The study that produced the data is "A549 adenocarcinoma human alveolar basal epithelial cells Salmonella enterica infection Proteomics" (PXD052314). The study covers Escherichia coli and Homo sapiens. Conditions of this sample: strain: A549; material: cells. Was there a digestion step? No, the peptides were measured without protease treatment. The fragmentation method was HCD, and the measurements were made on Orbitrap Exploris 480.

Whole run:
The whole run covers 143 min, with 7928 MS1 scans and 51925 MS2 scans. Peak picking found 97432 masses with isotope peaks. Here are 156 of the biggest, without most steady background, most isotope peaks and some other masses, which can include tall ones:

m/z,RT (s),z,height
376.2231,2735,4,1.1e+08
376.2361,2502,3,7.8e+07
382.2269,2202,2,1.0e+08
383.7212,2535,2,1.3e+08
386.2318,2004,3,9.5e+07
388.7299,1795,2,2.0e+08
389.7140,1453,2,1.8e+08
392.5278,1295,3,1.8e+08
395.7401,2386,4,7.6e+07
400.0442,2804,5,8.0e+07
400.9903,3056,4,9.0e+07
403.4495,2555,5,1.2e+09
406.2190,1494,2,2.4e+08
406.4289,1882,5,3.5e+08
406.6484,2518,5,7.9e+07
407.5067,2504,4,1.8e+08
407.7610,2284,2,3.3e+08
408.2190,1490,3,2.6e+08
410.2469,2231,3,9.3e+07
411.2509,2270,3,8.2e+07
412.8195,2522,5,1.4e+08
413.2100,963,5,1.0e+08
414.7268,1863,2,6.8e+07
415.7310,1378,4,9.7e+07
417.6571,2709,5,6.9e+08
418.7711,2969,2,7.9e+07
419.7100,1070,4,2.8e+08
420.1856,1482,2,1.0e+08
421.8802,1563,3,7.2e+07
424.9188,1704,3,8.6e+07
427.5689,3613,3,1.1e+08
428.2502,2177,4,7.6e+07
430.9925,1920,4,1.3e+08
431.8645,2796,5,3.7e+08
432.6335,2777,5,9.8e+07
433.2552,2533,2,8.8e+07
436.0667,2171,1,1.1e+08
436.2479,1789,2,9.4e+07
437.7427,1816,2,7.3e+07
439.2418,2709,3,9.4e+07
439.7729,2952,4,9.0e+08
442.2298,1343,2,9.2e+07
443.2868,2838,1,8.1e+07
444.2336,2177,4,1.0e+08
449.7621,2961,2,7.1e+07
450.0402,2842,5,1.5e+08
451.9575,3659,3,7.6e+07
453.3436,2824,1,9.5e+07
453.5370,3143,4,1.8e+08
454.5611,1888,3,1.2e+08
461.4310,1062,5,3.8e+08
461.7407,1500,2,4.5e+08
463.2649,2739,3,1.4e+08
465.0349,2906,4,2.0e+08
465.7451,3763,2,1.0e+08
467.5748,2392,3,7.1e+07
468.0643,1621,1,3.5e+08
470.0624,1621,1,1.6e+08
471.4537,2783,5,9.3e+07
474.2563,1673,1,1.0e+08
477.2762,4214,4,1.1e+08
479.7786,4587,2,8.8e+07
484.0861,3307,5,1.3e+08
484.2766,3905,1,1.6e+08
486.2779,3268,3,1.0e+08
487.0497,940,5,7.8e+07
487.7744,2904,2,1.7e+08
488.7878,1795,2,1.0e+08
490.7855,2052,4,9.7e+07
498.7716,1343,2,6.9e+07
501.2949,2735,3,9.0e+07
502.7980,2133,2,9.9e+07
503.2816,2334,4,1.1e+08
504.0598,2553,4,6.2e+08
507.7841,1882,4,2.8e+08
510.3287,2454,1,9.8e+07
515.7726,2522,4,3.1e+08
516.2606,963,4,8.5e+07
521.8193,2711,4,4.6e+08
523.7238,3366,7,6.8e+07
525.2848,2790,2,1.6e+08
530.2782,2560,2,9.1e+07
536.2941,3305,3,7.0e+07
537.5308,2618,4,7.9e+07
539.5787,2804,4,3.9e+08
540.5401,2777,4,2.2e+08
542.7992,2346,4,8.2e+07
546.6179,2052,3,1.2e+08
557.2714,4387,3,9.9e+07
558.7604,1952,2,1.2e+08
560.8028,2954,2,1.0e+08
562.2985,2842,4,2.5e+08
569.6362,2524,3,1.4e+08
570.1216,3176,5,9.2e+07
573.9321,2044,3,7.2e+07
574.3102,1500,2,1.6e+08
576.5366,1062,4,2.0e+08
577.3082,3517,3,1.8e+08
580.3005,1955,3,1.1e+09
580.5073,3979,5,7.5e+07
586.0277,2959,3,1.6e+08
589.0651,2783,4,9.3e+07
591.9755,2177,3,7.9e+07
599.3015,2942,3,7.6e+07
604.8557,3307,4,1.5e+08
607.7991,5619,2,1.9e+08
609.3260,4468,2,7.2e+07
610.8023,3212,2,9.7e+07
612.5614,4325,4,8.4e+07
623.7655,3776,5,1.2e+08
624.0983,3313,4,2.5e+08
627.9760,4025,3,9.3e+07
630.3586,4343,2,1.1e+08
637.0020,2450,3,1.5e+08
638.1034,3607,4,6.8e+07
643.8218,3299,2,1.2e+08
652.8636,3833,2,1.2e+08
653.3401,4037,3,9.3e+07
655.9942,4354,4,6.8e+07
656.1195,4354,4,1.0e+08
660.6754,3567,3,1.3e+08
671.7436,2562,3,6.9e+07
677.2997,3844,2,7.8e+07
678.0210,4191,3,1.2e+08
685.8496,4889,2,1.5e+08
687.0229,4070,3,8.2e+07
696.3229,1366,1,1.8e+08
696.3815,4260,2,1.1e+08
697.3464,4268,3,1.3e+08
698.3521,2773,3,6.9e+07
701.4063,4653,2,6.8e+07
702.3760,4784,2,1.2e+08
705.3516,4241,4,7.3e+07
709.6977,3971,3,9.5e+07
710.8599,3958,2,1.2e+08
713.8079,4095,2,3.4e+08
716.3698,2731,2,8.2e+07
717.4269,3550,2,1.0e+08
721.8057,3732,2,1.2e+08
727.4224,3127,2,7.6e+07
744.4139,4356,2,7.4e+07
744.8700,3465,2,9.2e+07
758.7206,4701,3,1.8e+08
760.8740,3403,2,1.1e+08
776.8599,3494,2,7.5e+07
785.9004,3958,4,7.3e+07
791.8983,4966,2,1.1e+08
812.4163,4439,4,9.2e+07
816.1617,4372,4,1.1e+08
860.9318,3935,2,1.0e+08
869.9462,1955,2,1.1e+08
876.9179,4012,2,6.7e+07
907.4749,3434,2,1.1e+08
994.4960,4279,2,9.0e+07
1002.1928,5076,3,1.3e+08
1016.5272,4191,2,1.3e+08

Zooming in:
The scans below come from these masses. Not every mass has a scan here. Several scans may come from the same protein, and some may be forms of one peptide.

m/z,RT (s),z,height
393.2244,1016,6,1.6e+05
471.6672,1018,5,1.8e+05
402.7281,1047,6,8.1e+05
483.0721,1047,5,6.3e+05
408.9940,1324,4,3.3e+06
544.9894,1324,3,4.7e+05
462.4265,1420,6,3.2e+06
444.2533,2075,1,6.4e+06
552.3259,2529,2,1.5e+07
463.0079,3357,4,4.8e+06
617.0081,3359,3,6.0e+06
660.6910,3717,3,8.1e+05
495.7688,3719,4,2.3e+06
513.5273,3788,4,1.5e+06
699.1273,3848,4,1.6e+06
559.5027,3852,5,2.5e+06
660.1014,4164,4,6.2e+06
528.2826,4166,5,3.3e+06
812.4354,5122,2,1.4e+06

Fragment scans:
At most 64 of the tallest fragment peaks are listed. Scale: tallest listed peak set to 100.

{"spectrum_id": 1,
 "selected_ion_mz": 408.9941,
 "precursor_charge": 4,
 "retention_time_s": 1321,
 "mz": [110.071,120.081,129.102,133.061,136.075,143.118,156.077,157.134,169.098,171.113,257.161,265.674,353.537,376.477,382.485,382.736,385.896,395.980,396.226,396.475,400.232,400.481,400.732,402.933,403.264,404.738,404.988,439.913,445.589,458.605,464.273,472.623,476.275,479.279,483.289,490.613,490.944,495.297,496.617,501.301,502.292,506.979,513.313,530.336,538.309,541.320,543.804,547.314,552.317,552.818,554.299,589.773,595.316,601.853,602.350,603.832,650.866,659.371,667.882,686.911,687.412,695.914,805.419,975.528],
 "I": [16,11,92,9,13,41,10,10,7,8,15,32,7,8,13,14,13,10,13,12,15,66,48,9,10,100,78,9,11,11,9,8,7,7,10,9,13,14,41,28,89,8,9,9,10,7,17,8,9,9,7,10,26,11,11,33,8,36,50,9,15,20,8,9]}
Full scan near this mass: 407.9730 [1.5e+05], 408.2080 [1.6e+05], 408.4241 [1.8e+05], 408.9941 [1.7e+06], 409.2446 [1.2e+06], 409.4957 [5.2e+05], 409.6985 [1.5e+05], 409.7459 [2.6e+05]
Call: KGLKVREYELRKN
Posterior probability: 0.99
Protein: Large ribosomal subunit protein uL5 (RPL11, P62913)
Peaks accounted for:
mz,ion
133.061,y1
136.075,imm. Y
143.118,internal-GL-CO
169.098,b2-NH3
171.113,internal-GL
257.161,y4-NH3++
265.674,y4++
400.232,y3-NH3
404.738,parent-NH3++++
404.988,parent-NH3++++ isotope
445.589,y10+++
479.279,b8-NH3++
483.289,y11+++
502.292,y12+++
513.313,y4-NH3
530.336,y4
543.804,b9-NH3++
552.317,b9++
552.818,b9++ isotope
554.299,y8++
595.316,y9-NH3++
603.832,y9++
667.882,y10++
686.911,b11++
687.412,b11++ isotope
805.419,y6-NH3

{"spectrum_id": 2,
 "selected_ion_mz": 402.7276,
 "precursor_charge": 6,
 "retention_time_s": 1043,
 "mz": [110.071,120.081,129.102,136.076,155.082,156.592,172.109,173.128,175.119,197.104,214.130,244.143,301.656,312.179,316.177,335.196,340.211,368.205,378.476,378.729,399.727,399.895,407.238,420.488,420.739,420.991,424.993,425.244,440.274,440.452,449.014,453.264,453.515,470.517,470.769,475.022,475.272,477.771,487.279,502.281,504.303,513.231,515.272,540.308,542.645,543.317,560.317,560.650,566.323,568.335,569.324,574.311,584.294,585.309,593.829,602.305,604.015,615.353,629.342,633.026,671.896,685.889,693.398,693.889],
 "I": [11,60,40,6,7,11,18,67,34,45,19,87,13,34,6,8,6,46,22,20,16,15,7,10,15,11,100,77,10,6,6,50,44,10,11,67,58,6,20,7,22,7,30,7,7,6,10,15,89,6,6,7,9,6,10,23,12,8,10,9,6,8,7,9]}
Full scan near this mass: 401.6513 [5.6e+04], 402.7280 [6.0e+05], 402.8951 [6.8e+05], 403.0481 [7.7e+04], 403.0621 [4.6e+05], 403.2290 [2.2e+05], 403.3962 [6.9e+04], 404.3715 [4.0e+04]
Call: GRPGFSIADKKRRTGCIGAKHR
Posterior probability: 0.99
Protein: Large ribosomal subunit protein uL5 (RPL11, P62913)
Peaks accounted for:
mz,ion
110.071,imm. H
120.081,imm. F
156.592,y2++
175.119,y1
197.104,b2-NH3
214.130,b2
301.656,b6++
312.179,y2
340.211,a4
368.205,b4
399.727,parent-H2O^6
399.895,parent-NH3^6
440.274,y3
487.279,a5
504.303,y13+++
515.272,b5
542.645,y14+++
543.317,b15+++
566.323,y15+++
568.335,y5
574.311,a6
584.294,b6-H2O
602.305,b6
604.015,y16+++
633.026,y17+++

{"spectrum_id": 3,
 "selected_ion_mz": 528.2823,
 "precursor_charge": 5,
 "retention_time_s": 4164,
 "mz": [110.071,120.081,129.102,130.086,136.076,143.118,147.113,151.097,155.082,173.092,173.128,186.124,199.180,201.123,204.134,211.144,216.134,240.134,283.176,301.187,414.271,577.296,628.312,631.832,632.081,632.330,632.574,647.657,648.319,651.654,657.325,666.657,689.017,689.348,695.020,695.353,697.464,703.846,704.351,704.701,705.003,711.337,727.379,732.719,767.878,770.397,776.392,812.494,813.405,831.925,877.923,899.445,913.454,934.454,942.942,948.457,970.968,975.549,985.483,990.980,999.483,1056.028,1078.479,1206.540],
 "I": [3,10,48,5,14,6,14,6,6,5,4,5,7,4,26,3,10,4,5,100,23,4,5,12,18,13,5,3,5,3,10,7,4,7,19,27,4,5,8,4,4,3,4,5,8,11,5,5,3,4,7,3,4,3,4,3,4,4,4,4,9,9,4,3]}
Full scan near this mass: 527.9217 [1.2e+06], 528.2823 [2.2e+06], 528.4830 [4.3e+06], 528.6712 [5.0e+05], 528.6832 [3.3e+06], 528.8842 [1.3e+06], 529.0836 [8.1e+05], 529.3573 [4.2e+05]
Call: ISKEEAMRWFQQKYDGIILPGK
Posterior probability: 0.99
Protein: Large ribosomal subunit protein uL5 (RPL11, P62913)
Peaks accounted for:
mz,ion
120.081,imm. F
129.102,y1-H2O
130.086,y1-NH3
136.076,imm. Y
147.113,y1
151.097,y3++
155.082,internal-PG
173.128,a2
186.124,y2-H2O
201.123,b2
204.134,y2
211.144,internal-LP
216.134,internal-SK
283.176,y3-H2O
301.187,y3
414.271,y4
647.657,b15+++
666.657,b16+++
697.464,y7
703.846,b11++
704.351,b17+++
727.379,y18+++
767.878,b12++
770.397,y19+++
812.494,y8
831.925,b13++
913.454,b14++
970.968,b15++
975.549,y9
999.483,b16++
1056.028,b17++

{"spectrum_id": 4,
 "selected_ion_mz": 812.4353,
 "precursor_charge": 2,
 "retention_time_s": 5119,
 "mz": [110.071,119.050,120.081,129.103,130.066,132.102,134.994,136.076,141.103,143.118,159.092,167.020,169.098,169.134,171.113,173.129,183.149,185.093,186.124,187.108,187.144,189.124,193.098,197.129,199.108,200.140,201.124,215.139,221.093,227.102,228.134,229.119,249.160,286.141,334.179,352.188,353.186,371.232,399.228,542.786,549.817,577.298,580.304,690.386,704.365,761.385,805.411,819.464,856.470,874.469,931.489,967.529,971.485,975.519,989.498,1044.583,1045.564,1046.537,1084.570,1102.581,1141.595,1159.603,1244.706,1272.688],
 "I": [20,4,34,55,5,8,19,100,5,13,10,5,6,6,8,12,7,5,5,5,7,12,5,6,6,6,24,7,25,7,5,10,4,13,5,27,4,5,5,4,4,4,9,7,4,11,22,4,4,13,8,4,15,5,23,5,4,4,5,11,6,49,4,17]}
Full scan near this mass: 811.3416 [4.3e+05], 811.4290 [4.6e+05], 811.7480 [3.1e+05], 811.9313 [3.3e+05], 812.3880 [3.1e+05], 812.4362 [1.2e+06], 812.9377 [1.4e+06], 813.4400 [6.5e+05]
Call: DLGIKYDPSIGIYGL
Posterior probability: 0.99
Protein: Large ribosomal subunit protein uL5 (RPL11, P62913)
Peaks accounted for:
mz,ion
132.102,y1
136.076,imm. Y
171.113,y2-H2O
185.093,internal-PS
189.124,y2
193.098,internal-YG-CO
201.124,a2
221.093,internal-YG
229.119,b2
286.141,b3
334.179,y3-H2O
352.188,y3
371.232,a4
399.228,b4
542.786,b10-H2O++
580.304,b11++
690.386,b6
805.411,b7
819.464,y8
971.485,b9-H2O
989.498,b9
1084.570,b10-H2O
1102.581,b10
1141.595,b11-H2O
1159.603,b11
1272.688,b12

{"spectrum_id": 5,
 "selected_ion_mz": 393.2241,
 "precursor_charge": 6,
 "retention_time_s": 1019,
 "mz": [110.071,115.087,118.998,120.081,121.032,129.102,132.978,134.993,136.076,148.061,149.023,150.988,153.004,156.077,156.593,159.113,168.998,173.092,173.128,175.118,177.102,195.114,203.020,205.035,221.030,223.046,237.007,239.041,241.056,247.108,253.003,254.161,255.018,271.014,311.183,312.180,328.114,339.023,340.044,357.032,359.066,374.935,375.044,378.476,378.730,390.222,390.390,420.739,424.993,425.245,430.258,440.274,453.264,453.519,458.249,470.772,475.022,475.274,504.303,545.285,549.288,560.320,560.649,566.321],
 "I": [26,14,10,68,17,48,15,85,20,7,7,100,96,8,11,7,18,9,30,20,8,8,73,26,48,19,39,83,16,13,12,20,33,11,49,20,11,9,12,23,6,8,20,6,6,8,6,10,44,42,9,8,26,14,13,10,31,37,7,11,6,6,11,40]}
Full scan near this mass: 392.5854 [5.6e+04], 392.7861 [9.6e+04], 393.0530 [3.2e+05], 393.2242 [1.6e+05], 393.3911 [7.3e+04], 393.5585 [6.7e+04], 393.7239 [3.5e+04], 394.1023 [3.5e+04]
Against scan 2, the neutral mass is about 57.02 Da lighter. The peaks in common include scan 2's y1, y2, y2++, y3, y13+++ and y15+++. Shifted by that mass: scan 2's b4 to 311.183 (b3 here), b5 to 458.249 (b4 here), b6 to 545.285 (b5 here).
Call: RPGFSIADKKRRTGCIGAKHR
Posterior probability: 0.90
Protein: Large ribosomal subunit protein uL5 (RPL11, P62913)
Peaks accounted for:
mz,ion
110.071,imm. H
120.081,imm. F
156.593,y2++
175.118,y1
254.161,b2
311.183,b3
312.180,y2
390.222,parent-H2O^6
390.390,parent-NH3^6
430.258,a4
440.274,y3
458.249,b4
504.303,y13+++
545.285,b5
566.321,y15+++

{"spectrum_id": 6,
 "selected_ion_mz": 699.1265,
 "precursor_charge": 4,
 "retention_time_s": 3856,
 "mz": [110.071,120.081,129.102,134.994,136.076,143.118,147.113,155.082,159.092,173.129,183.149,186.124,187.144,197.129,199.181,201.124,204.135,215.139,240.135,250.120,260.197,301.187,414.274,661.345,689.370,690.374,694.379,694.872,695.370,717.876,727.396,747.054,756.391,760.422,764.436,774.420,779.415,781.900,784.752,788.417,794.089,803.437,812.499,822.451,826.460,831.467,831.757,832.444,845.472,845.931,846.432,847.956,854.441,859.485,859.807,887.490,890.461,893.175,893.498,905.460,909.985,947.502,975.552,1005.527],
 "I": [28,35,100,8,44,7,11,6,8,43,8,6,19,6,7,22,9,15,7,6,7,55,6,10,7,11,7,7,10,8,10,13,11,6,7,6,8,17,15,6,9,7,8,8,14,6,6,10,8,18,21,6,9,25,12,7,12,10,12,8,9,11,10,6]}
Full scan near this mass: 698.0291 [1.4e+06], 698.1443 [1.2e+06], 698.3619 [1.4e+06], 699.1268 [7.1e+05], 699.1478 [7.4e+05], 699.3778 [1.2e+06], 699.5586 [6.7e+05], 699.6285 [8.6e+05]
Against scan 3, this peptide measures about 156.10 Da heavier. The peaks in common include scan 3's y1, y2, y3, y4, y8, y9 and y18+++. Shifted by that mass, divided by the ion's charge: that scan's b11++ to 781.900 (b12++ here), b12++ to 845.931 (b13++ here), b13++ to 909.985 (b14++ here), b17+++ to 756.391 (b18+++ here).
Call: RISKEEAMRWFQQKYDGIILPGK
Posterior probability: 0.99
Protein: Large ribosomal subunit protein uL5 (RPL11, P62913)
Peaks accounted for:
mz,ion
120.081,imm. F
129.102,y1-H2O
136.076,imm. Y
147.113,y1
159.092,imm. W
186.124,y2-H2O
204.135,y2
301.187,y3
414.274,y4
661.345,b15+++
694.872,parent-NH3++++
717.876,b11++
727.396,y18+++
756.391,b18+++
781.900,b12++
794.089,b19+++
812.499,y8
831.757,b20+++
845.931,b13++
846.432,b13++ isotope
909.985,b14++
975.552,y9

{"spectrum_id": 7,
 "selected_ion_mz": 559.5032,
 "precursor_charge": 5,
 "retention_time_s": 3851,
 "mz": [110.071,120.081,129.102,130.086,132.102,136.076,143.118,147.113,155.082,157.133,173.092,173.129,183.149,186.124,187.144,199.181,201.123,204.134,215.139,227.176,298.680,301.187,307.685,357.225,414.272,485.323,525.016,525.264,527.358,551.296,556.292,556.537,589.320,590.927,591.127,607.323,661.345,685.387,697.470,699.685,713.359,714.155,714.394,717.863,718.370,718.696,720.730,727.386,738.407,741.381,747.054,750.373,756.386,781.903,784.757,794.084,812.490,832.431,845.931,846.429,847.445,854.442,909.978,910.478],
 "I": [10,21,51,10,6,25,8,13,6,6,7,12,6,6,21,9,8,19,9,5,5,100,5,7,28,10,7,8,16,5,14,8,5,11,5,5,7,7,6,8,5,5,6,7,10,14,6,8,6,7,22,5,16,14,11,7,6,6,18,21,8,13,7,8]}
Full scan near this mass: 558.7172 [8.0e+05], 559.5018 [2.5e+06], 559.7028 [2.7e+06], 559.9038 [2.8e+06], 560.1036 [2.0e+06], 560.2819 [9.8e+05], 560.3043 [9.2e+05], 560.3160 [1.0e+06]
The same neutral mass as scan 6, at another charge and at about the same time. The peaks in common include scan 6's b18+++, b19+++, y1, y2, y3, y4, y8 and y18+++.
Call: RISKEEAMRWFQQKYDGIILPGK
Posterior probability: 0.99
Protein: Large ribosomal subunit protein uL5 (RPL11, P62913)
Peaks accounted for:
mz,ion
120.081,imm. F
129.102,y1-H2O
130.086,y1-NH3
136.076,imm. Y
147.113,y1
155.082,internal-PG
173.129,internal-IS-CO
186.124,y2-H2O
199.181,internal-II-CO
201.123,internal-IS
204.134,y2
227.176,internal-II
298.680,b5-H2O++
301.187,y3
307.685,b5++
357.225,b3
414.272,y4
485.323,b4
527.358,y5
551.296,b9++
661.345,b15+++
697.470,y7
699.685,b16+++
717.863,b11++
718.370,b11++ isotope
718.696,b17+++
727.386,y18+++
756.386,b18+++
781.903,b12++
794.084,b19+++
812.490,y8
845.931,b13++
846.429,b13++ isotope
909.978,b14++
910.478,b14++ isotope

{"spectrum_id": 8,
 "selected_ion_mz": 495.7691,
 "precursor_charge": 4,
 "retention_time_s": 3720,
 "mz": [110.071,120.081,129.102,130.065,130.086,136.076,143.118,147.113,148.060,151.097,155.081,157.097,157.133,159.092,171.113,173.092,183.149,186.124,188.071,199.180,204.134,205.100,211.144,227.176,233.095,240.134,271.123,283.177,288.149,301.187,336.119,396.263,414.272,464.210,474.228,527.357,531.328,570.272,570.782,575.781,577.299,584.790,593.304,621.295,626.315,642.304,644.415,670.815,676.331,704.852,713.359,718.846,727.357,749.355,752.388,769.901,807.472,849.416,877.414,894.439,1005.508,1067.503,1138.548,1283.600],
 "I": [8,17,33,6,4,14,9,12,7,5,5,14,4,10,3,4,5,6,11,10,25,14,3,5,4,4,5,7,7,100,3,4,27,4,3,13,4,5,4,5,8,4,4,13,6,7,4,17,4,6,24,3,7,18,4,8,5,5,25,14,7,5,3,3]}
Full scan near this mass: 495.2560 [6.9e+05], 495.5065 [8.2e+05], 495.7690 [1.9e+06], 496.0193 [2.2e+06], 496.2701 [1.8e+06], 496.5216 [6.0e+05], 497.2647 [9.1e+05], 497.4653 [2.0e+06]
Relative to scan 3, this peptide measures about 657.33 Da lighter. Shared peaks include scan 3's y1, y2, y3, y3++ and y4. Moved by the same mass, divided by the ion's charge: that scan's b14++ to 584.790 (b8++ here), b15++ to 642.304 (b9++ here), b16++ to 670.815 (b10++ here), b17++ to 727.357 (b11++ here).
Call: MRWFQQKYDGIILPGK
Posterior probability: 0.99
Protein: Large ribosomal subunit protein uL5 (RPL11, P62913)
Peaks accounted for:
mz,ion
120.081,imm. F
129.102,y1-H2O
130.086,y1-NH3
136.076,imm. Y
143.118,internal-GI-CO
147.113,y1
151.097,y3++
155.081,internal-PG
159.092,imm. W
171.113,internal-GI
183.149,internal-LP-CO
186.124,y2-H2O
199.180,internal-II-CO
204.134,y2
211.144,internal-LP
227.176,internal-II
271.123,b2-NH3
283.177,y3-H2O
288.149,b2
301.187,y3
336.119,internal-YDG
396.263,y4-H2O
414.272,y4
474.228,b3
527.357,y5
575.781,b8-H2O++
584.790,b8++
593.304,a4
621.295,b4
642.304,b9++
670.815,b10++
718.846,b11-NH3++
727.357,b11++
749.355,b5
849.416,a6
877.414,b6
1005.508,b7
1283.600,b9

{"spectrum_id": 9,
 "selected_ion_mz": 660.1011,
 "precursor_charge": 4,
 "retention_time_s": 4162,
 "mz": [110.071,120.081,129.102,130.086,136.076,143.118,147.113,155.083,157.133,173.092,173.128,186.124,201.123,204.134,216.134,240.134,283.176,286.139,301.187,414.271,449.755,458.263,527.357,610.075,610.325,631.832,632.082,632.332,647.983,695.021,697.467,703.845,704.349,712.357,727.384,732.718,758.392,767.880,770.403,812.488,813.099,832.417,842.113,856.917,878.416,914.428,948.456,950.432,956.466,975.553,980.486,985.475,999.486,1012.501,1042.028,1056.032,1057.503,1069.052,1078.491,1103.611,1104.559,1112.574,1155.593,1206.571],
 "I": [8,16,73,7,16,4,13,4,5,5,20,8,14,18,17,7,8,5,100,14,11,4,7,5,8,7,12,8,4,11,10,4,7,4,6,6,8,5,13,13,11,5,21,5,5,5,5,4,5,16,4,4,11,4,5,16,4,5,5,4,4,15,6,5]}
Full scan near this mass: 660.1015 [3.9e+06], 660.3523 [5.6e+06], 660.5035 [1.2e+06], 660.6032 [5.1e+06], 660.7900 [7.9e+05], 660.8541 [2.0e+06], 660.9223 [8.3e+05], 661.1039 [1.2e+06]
The same neutral mass as scan 3, at another charge and at about the same time. The peaks in common include that scan's y2, y3, y4, y7, y8, y9, y18+++ and y19+++.
Call: ISKEEAMRWFQQKYDGIILPGK
Posterior probability: 0.99
Protein: Large ribosomal subunit protein uL5 (RPL11, P62913)
Peaks accounted for:
mz,ion
120.081,imm. F
129.102,y1-H2O
130.086,y1-NH3
136.076,imm. Y
147.113,y1
155.083,internal-PG
173.128,a2
186.124,y2-H2O
201.123,b2
204.134,y2
216.134,internal-SK
283.176,y3-H2O
286.139,internal-DGI
301.187,y3
414.271,y4
458.263,b4
527.357,y5
610.075,y20++++
610.325,y20++++ isotope
631.832,y21++++
632.082,y21++++ isotope
632.332,y21++++ 2nd isotope
697.467,y7
703.845,b11++
704.349,b17+++
727.384,y18+++
767.880,b12++
770.403,y19+++
812.488,y8
813.099,y20+++
842.113,y21+++
975.553,y9
999.486,b16++
1056.032,b17++
1112.574,b18++

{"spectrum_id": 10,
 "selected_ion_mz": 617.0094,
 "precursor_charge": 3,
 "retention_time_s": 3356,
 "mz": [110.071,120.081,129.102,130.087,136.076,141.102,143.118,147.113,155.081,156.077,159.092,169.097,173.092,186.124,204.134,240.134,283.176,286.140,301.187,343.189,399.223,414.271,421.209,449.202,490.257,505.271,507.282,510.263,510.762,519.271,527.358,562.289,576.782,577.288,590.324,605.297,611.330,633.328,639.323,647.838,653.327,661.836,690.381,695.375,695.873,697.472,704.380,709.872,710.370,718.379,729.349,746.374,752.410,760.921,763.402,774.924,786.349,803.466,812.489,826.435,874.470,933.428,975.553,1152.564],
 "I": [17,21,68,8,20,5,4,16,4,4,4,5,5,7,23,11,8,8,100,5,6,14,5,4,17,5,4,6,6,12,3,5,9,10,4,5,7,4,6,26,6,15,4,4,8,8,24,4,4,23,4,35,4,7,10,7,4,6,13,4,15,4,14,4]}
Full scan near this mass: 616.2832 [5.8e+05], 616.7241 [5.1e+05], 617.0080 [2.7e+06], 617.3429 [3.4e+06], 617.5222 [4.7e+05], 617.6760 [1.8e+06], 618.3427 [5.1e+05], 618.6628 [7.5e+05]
Compared with scan 8, the neutral mass is about 131.04 Da lighter. The peaks in common include that scan's y1, y2, y3, y4 and y5. Moved by the same mass, divided by the ion's charge: scan 8's b3 to 343.189 (b2 here), b4 to 490.257 (b3 here), b6 to 746.374 (b5 here), b7 to 874.470 (b6 here), b8++ to 519.271 (b7++ here).
Call: RWFQQKYDGIILPGK
Posterior probability: 0.99
Protein: Large ribosomal subunit protein uL5 (RPL11, P62913)
Peaks accounted for:
mz,ion
120.081,imm. F
129.102,y1-H2O
130.087,y1-NH3
136.076,imm. Y
147.113,y1
155.081,internal-PG
159.092,imm. W
186.124,y2-H2O
204.134,y2
283.176,y3-H2O
286.140,internal-DGI
301.187,y3
343.189,b2
399.223,internal-DGII
414.271,y4
449.202,internal-YDGI
490.257,b3
510.263,b7-H2O++
510.762,b7-NH3++
519.271,b7++
527.358,y5
576.782,b8++
577.288,b8++ isotope
605.297,b9++
611.330,parent-NH3+++
653.327,b10-NH3++
661.836,b10++
709.872,b11-NH3++
710.370,b11-NH3++ isotope
718.379,b11++
729.349,b5-NH3
746.374,b5
774.924,b12++
812.489,y8
874.470,b6
975.553,y9
1152.564,b8

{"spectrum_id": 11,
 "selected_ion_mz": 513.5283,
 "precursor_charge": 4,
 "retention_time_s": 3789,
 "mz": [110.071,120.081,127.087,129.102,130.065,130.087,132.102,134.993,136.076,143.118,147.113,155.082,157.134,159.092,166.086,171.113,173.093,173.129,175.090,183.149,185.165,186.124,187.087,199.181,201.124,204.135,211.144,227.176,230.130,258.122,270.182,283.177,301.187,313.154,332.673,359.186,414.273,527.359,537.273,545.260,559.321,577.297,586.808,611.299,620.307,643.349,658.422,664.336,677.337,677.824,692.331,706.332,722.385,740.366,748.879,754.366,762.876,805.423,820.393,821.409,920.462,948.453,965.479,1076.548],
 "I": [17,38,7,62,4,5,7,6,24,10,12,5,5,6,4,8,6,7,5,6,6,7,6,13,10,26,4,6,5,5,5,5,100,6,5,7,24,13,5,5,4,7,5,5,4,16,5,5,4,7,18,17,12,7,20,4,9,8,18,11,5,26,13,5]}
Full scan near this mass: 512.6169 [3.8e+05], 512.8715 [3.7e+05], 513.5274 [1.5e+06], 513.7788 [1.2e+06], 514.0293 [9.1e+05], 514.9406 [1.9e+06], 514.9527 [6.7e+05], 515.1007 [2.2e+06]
Against scan 8, this peptide measures about 71.04 Da heavier. Shared peaks include scan 8's y1, y2, y3, y4 and y5. Shifted by that mass: that scan's b2 to 359.186 (b3 here), b3 to 545.260 (b4 here), b4 to 692.331 (b5 here), b5 to 820.393 (b6 here), b6 to 948.453 (b7 here).
Call: AMRWFQQKYDGIILPGK
Posterior probability: 0.99
Protein: Large ribosomal subunit protein uL5 (RPL11, P62913)
Peaks accounted for:
mz,ion
120.081,imm. F
127.087,internal-PG-CO
129.102,y1-H2O
130.087,y1-NH3
136.076,imm. Y
143.118,internal-GI-CO
147.113,y1
155.082,internal-PG
159.092,imm. W
171.113,internal-GI
175.090,a2
183.149,internal-LP-CO
186.124,y2-H2O
199.181,internal-II-CO
204.135,y2
211.144,internal-LP
227.176,internal-II
283.177,y3-H2O
301.187,y3
359.186,b3
414.273,y4
527.359,y5
545.260,b4
611.299,b9-H2O++
620.307,b9++
664.336,a5
677.824,b10++
692.331,b5
706.332,b11++
754.366,b12-NH3++
762.876,b12++
820.393,b6
920.462,a7
948.453,b7
1076.548,b8

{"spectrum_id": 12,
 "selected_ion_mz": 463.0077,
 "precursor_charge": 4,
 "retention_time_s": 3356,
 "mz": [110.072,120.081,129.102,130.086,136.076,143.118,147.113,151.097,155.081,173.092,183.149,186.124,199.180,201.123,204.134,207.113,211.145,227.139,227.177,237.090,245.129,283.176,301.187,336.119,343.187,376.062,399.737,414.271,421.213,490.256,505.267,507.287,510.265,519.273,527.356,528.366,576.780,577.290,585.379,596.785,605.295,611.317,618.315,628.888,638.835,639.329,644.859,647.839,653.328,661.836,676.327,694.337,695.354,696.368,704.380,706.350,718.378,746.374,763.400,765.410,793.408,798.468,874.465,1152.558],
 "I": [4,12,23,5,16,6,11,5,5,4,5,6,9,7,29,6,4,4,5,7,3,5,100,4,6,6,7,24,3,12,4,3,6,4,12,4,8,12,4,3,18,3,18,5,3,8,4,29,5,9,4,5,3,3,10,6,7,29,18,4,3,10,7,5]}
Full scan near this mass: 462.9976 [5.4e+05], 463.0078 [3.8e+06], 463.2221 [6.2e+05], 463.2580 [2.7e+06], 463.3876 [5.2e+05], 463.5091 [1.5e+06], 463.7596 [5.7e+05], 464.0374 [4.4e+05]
The same neutral mass as scan 10, at another charge and at about the same time. Shared peaks include scan 10's b9++, b10++, b11++, y1, y2, y3, y4 and y5.
Call: RWFQQKYDGIILPGK
Posterior probability: 0.99
Protein: Large ribosomal subunit protein uL5 (RPL11, P62913)
Peaks accounted for:
mz,ion
120.081,imm. F
129.102,y1-H2O
130.086,y1-NH3
136.076,imm. Y
147.113,y1
151.097,y3++
155.081,internal-PG
183.149,internal-LP-CO
186.124,y2-H2O
199.180,internal-II-CO
204.134,y2
211.145,internal-LP
227.177,internal-II
283.176,y3-H2O
301.187,y3
336.119,internal-YDG
343.187,b2
414.271,y4
490.256,b3
510.265,b7-H2O++
519.273,b7++
527.356,y5
576.780,b8++
596.785,b9-NH3++
605.295,b9++
618.315,b4
653.328,b10-NH3++
661.836,b10++
718.378,b11++
746.374,b5
874.465,b6
1152.558,b8

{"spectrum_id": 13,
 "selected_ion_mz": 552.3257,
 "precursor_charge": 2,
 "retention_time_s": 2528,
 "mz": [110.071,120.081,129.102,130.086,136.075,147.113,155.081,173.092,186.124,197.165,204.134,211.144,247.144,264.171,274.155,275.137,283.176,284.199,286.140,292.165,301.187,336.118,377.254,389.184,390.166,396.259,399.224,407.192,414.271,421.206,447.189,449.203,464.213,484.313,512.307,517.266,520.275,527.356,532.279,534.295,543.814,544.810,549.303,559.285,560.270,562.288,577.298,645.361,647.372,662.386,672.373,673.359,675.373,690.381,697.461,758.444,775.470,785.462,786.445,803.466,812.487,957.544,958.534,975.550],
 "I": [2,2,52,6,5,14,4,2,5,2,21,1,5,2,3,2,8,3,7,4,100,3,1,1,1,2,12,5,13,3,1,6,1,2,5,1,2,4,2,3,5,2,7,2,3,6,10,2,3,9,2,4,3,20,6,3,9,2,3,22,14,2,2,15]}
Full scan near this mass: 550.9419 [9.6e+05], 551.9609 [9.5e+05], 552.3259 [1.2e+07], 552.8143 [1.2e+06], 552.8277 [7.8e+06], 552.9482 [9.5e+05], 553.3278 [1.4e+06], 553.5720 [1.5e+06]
Compared with scan 12, the neutral mass is about 745.36 Da lighter. Shared peaks include that scan's y1, y2, y3, y4 and y5. Shifted by that mass: that scan's b8 to 407.192 (b3 here).
Call: KYDGIILPGK
Posterior probability: 0.99
Protein: Large ribosomal subunit protein uL5 (RPL11, P62913)
Peaks accounted for:
mz,ion
129.102,y1-H2O
130.086,y1-NH3
136.075,imm. Y
147.113,y1
155.081,internal-PG
186.124,y2-H2O
204.134,y2
211.144,internal-LP
264.171,a2
274.155,b2-H2O
275.137,b2-NH3
283.176,y3-H2O
284.199,internal-GII
286.140,internal-DGI
292.165,b2
301.187,y3
336.118,internal-YDG
389.184,b3-H2O
390.166,b3-NH3
396.259,y4-H2O
399.224,internal-DGII
407.192,b3
414.271,y4
447.189,b4-NH3
449.203,internal-YDGI
464.213,b4
527.356,y5
543.814,parent-NH3++
549.303,a5
559.285,b5-H2O
560.270,b5-NH3
577.298,b5
662.386,a6
672.373,b6-H2O
673.359,b6-NH3
690.381,b6
697.461,y7
775.470,a7
785.462,b7-H2O
786.445,b7-NH3
803.466,b7
812.487,y8
957.544,b9
975.550,y9

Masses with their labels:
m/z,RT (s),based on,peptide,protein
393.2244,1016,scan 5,RPGFSIADKKRRTGCIGAKHR,RPL11
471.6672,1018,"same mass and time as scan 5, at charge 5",RPGFSIADKKRRTGCIGAKHR,RPL11
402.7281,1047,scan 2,GRPGFSIADKKRRTGCIGAKHR,RPL11
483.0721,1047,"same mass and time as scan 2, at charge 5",GRPGFSIADKKRRTGCIGAKHR,RPL11
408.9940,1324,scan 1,KGLKVREYELRKN,RPL11
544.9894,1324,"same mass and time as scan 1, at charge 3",KGLKVREYELRKN,RPL11
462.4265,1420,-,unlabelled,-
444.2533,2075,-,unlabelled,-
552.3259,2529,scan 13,KYDGIILPGK,RPL11
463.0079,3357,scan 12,RWFQQKYDGIILPGK,RPL11
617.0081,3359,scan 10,RWFQQKYDGIILPGK,RPL11
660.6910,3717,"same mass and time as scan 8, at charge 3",MRWFQQKYDGIILPGK,RPL11
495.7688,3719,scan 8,MRWFQQKYDGIILPGK,RPL11
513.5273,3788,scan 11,AMRWFQQKYDGIILPGK,RPL11
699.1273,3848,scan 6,RISKEEAMRWFQQKYDGIILPGK,RPL11
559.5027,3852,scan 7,RISKEEAMRWFQQKYDGIILPGK,RPL11
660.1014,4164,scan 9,ISKEEAMRWFQQKYDGIILPGK,RPL11
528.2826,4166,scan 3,ISKEEAMRWFQQKYDGIILPGK,RPL11
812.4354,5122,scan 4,DLGIKYDPSIGIYGL,RPL11

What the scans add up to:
- Scans 1, 2, 3, 4, 5, 6, 7, 8, 9, 10, 11, 12 and 13: 10 peptides of Large ribosomal subunit protein uL5 (RPL11, P62913). These scans cover residues 85-97, 114-128 and 135-178 of its 178 residues.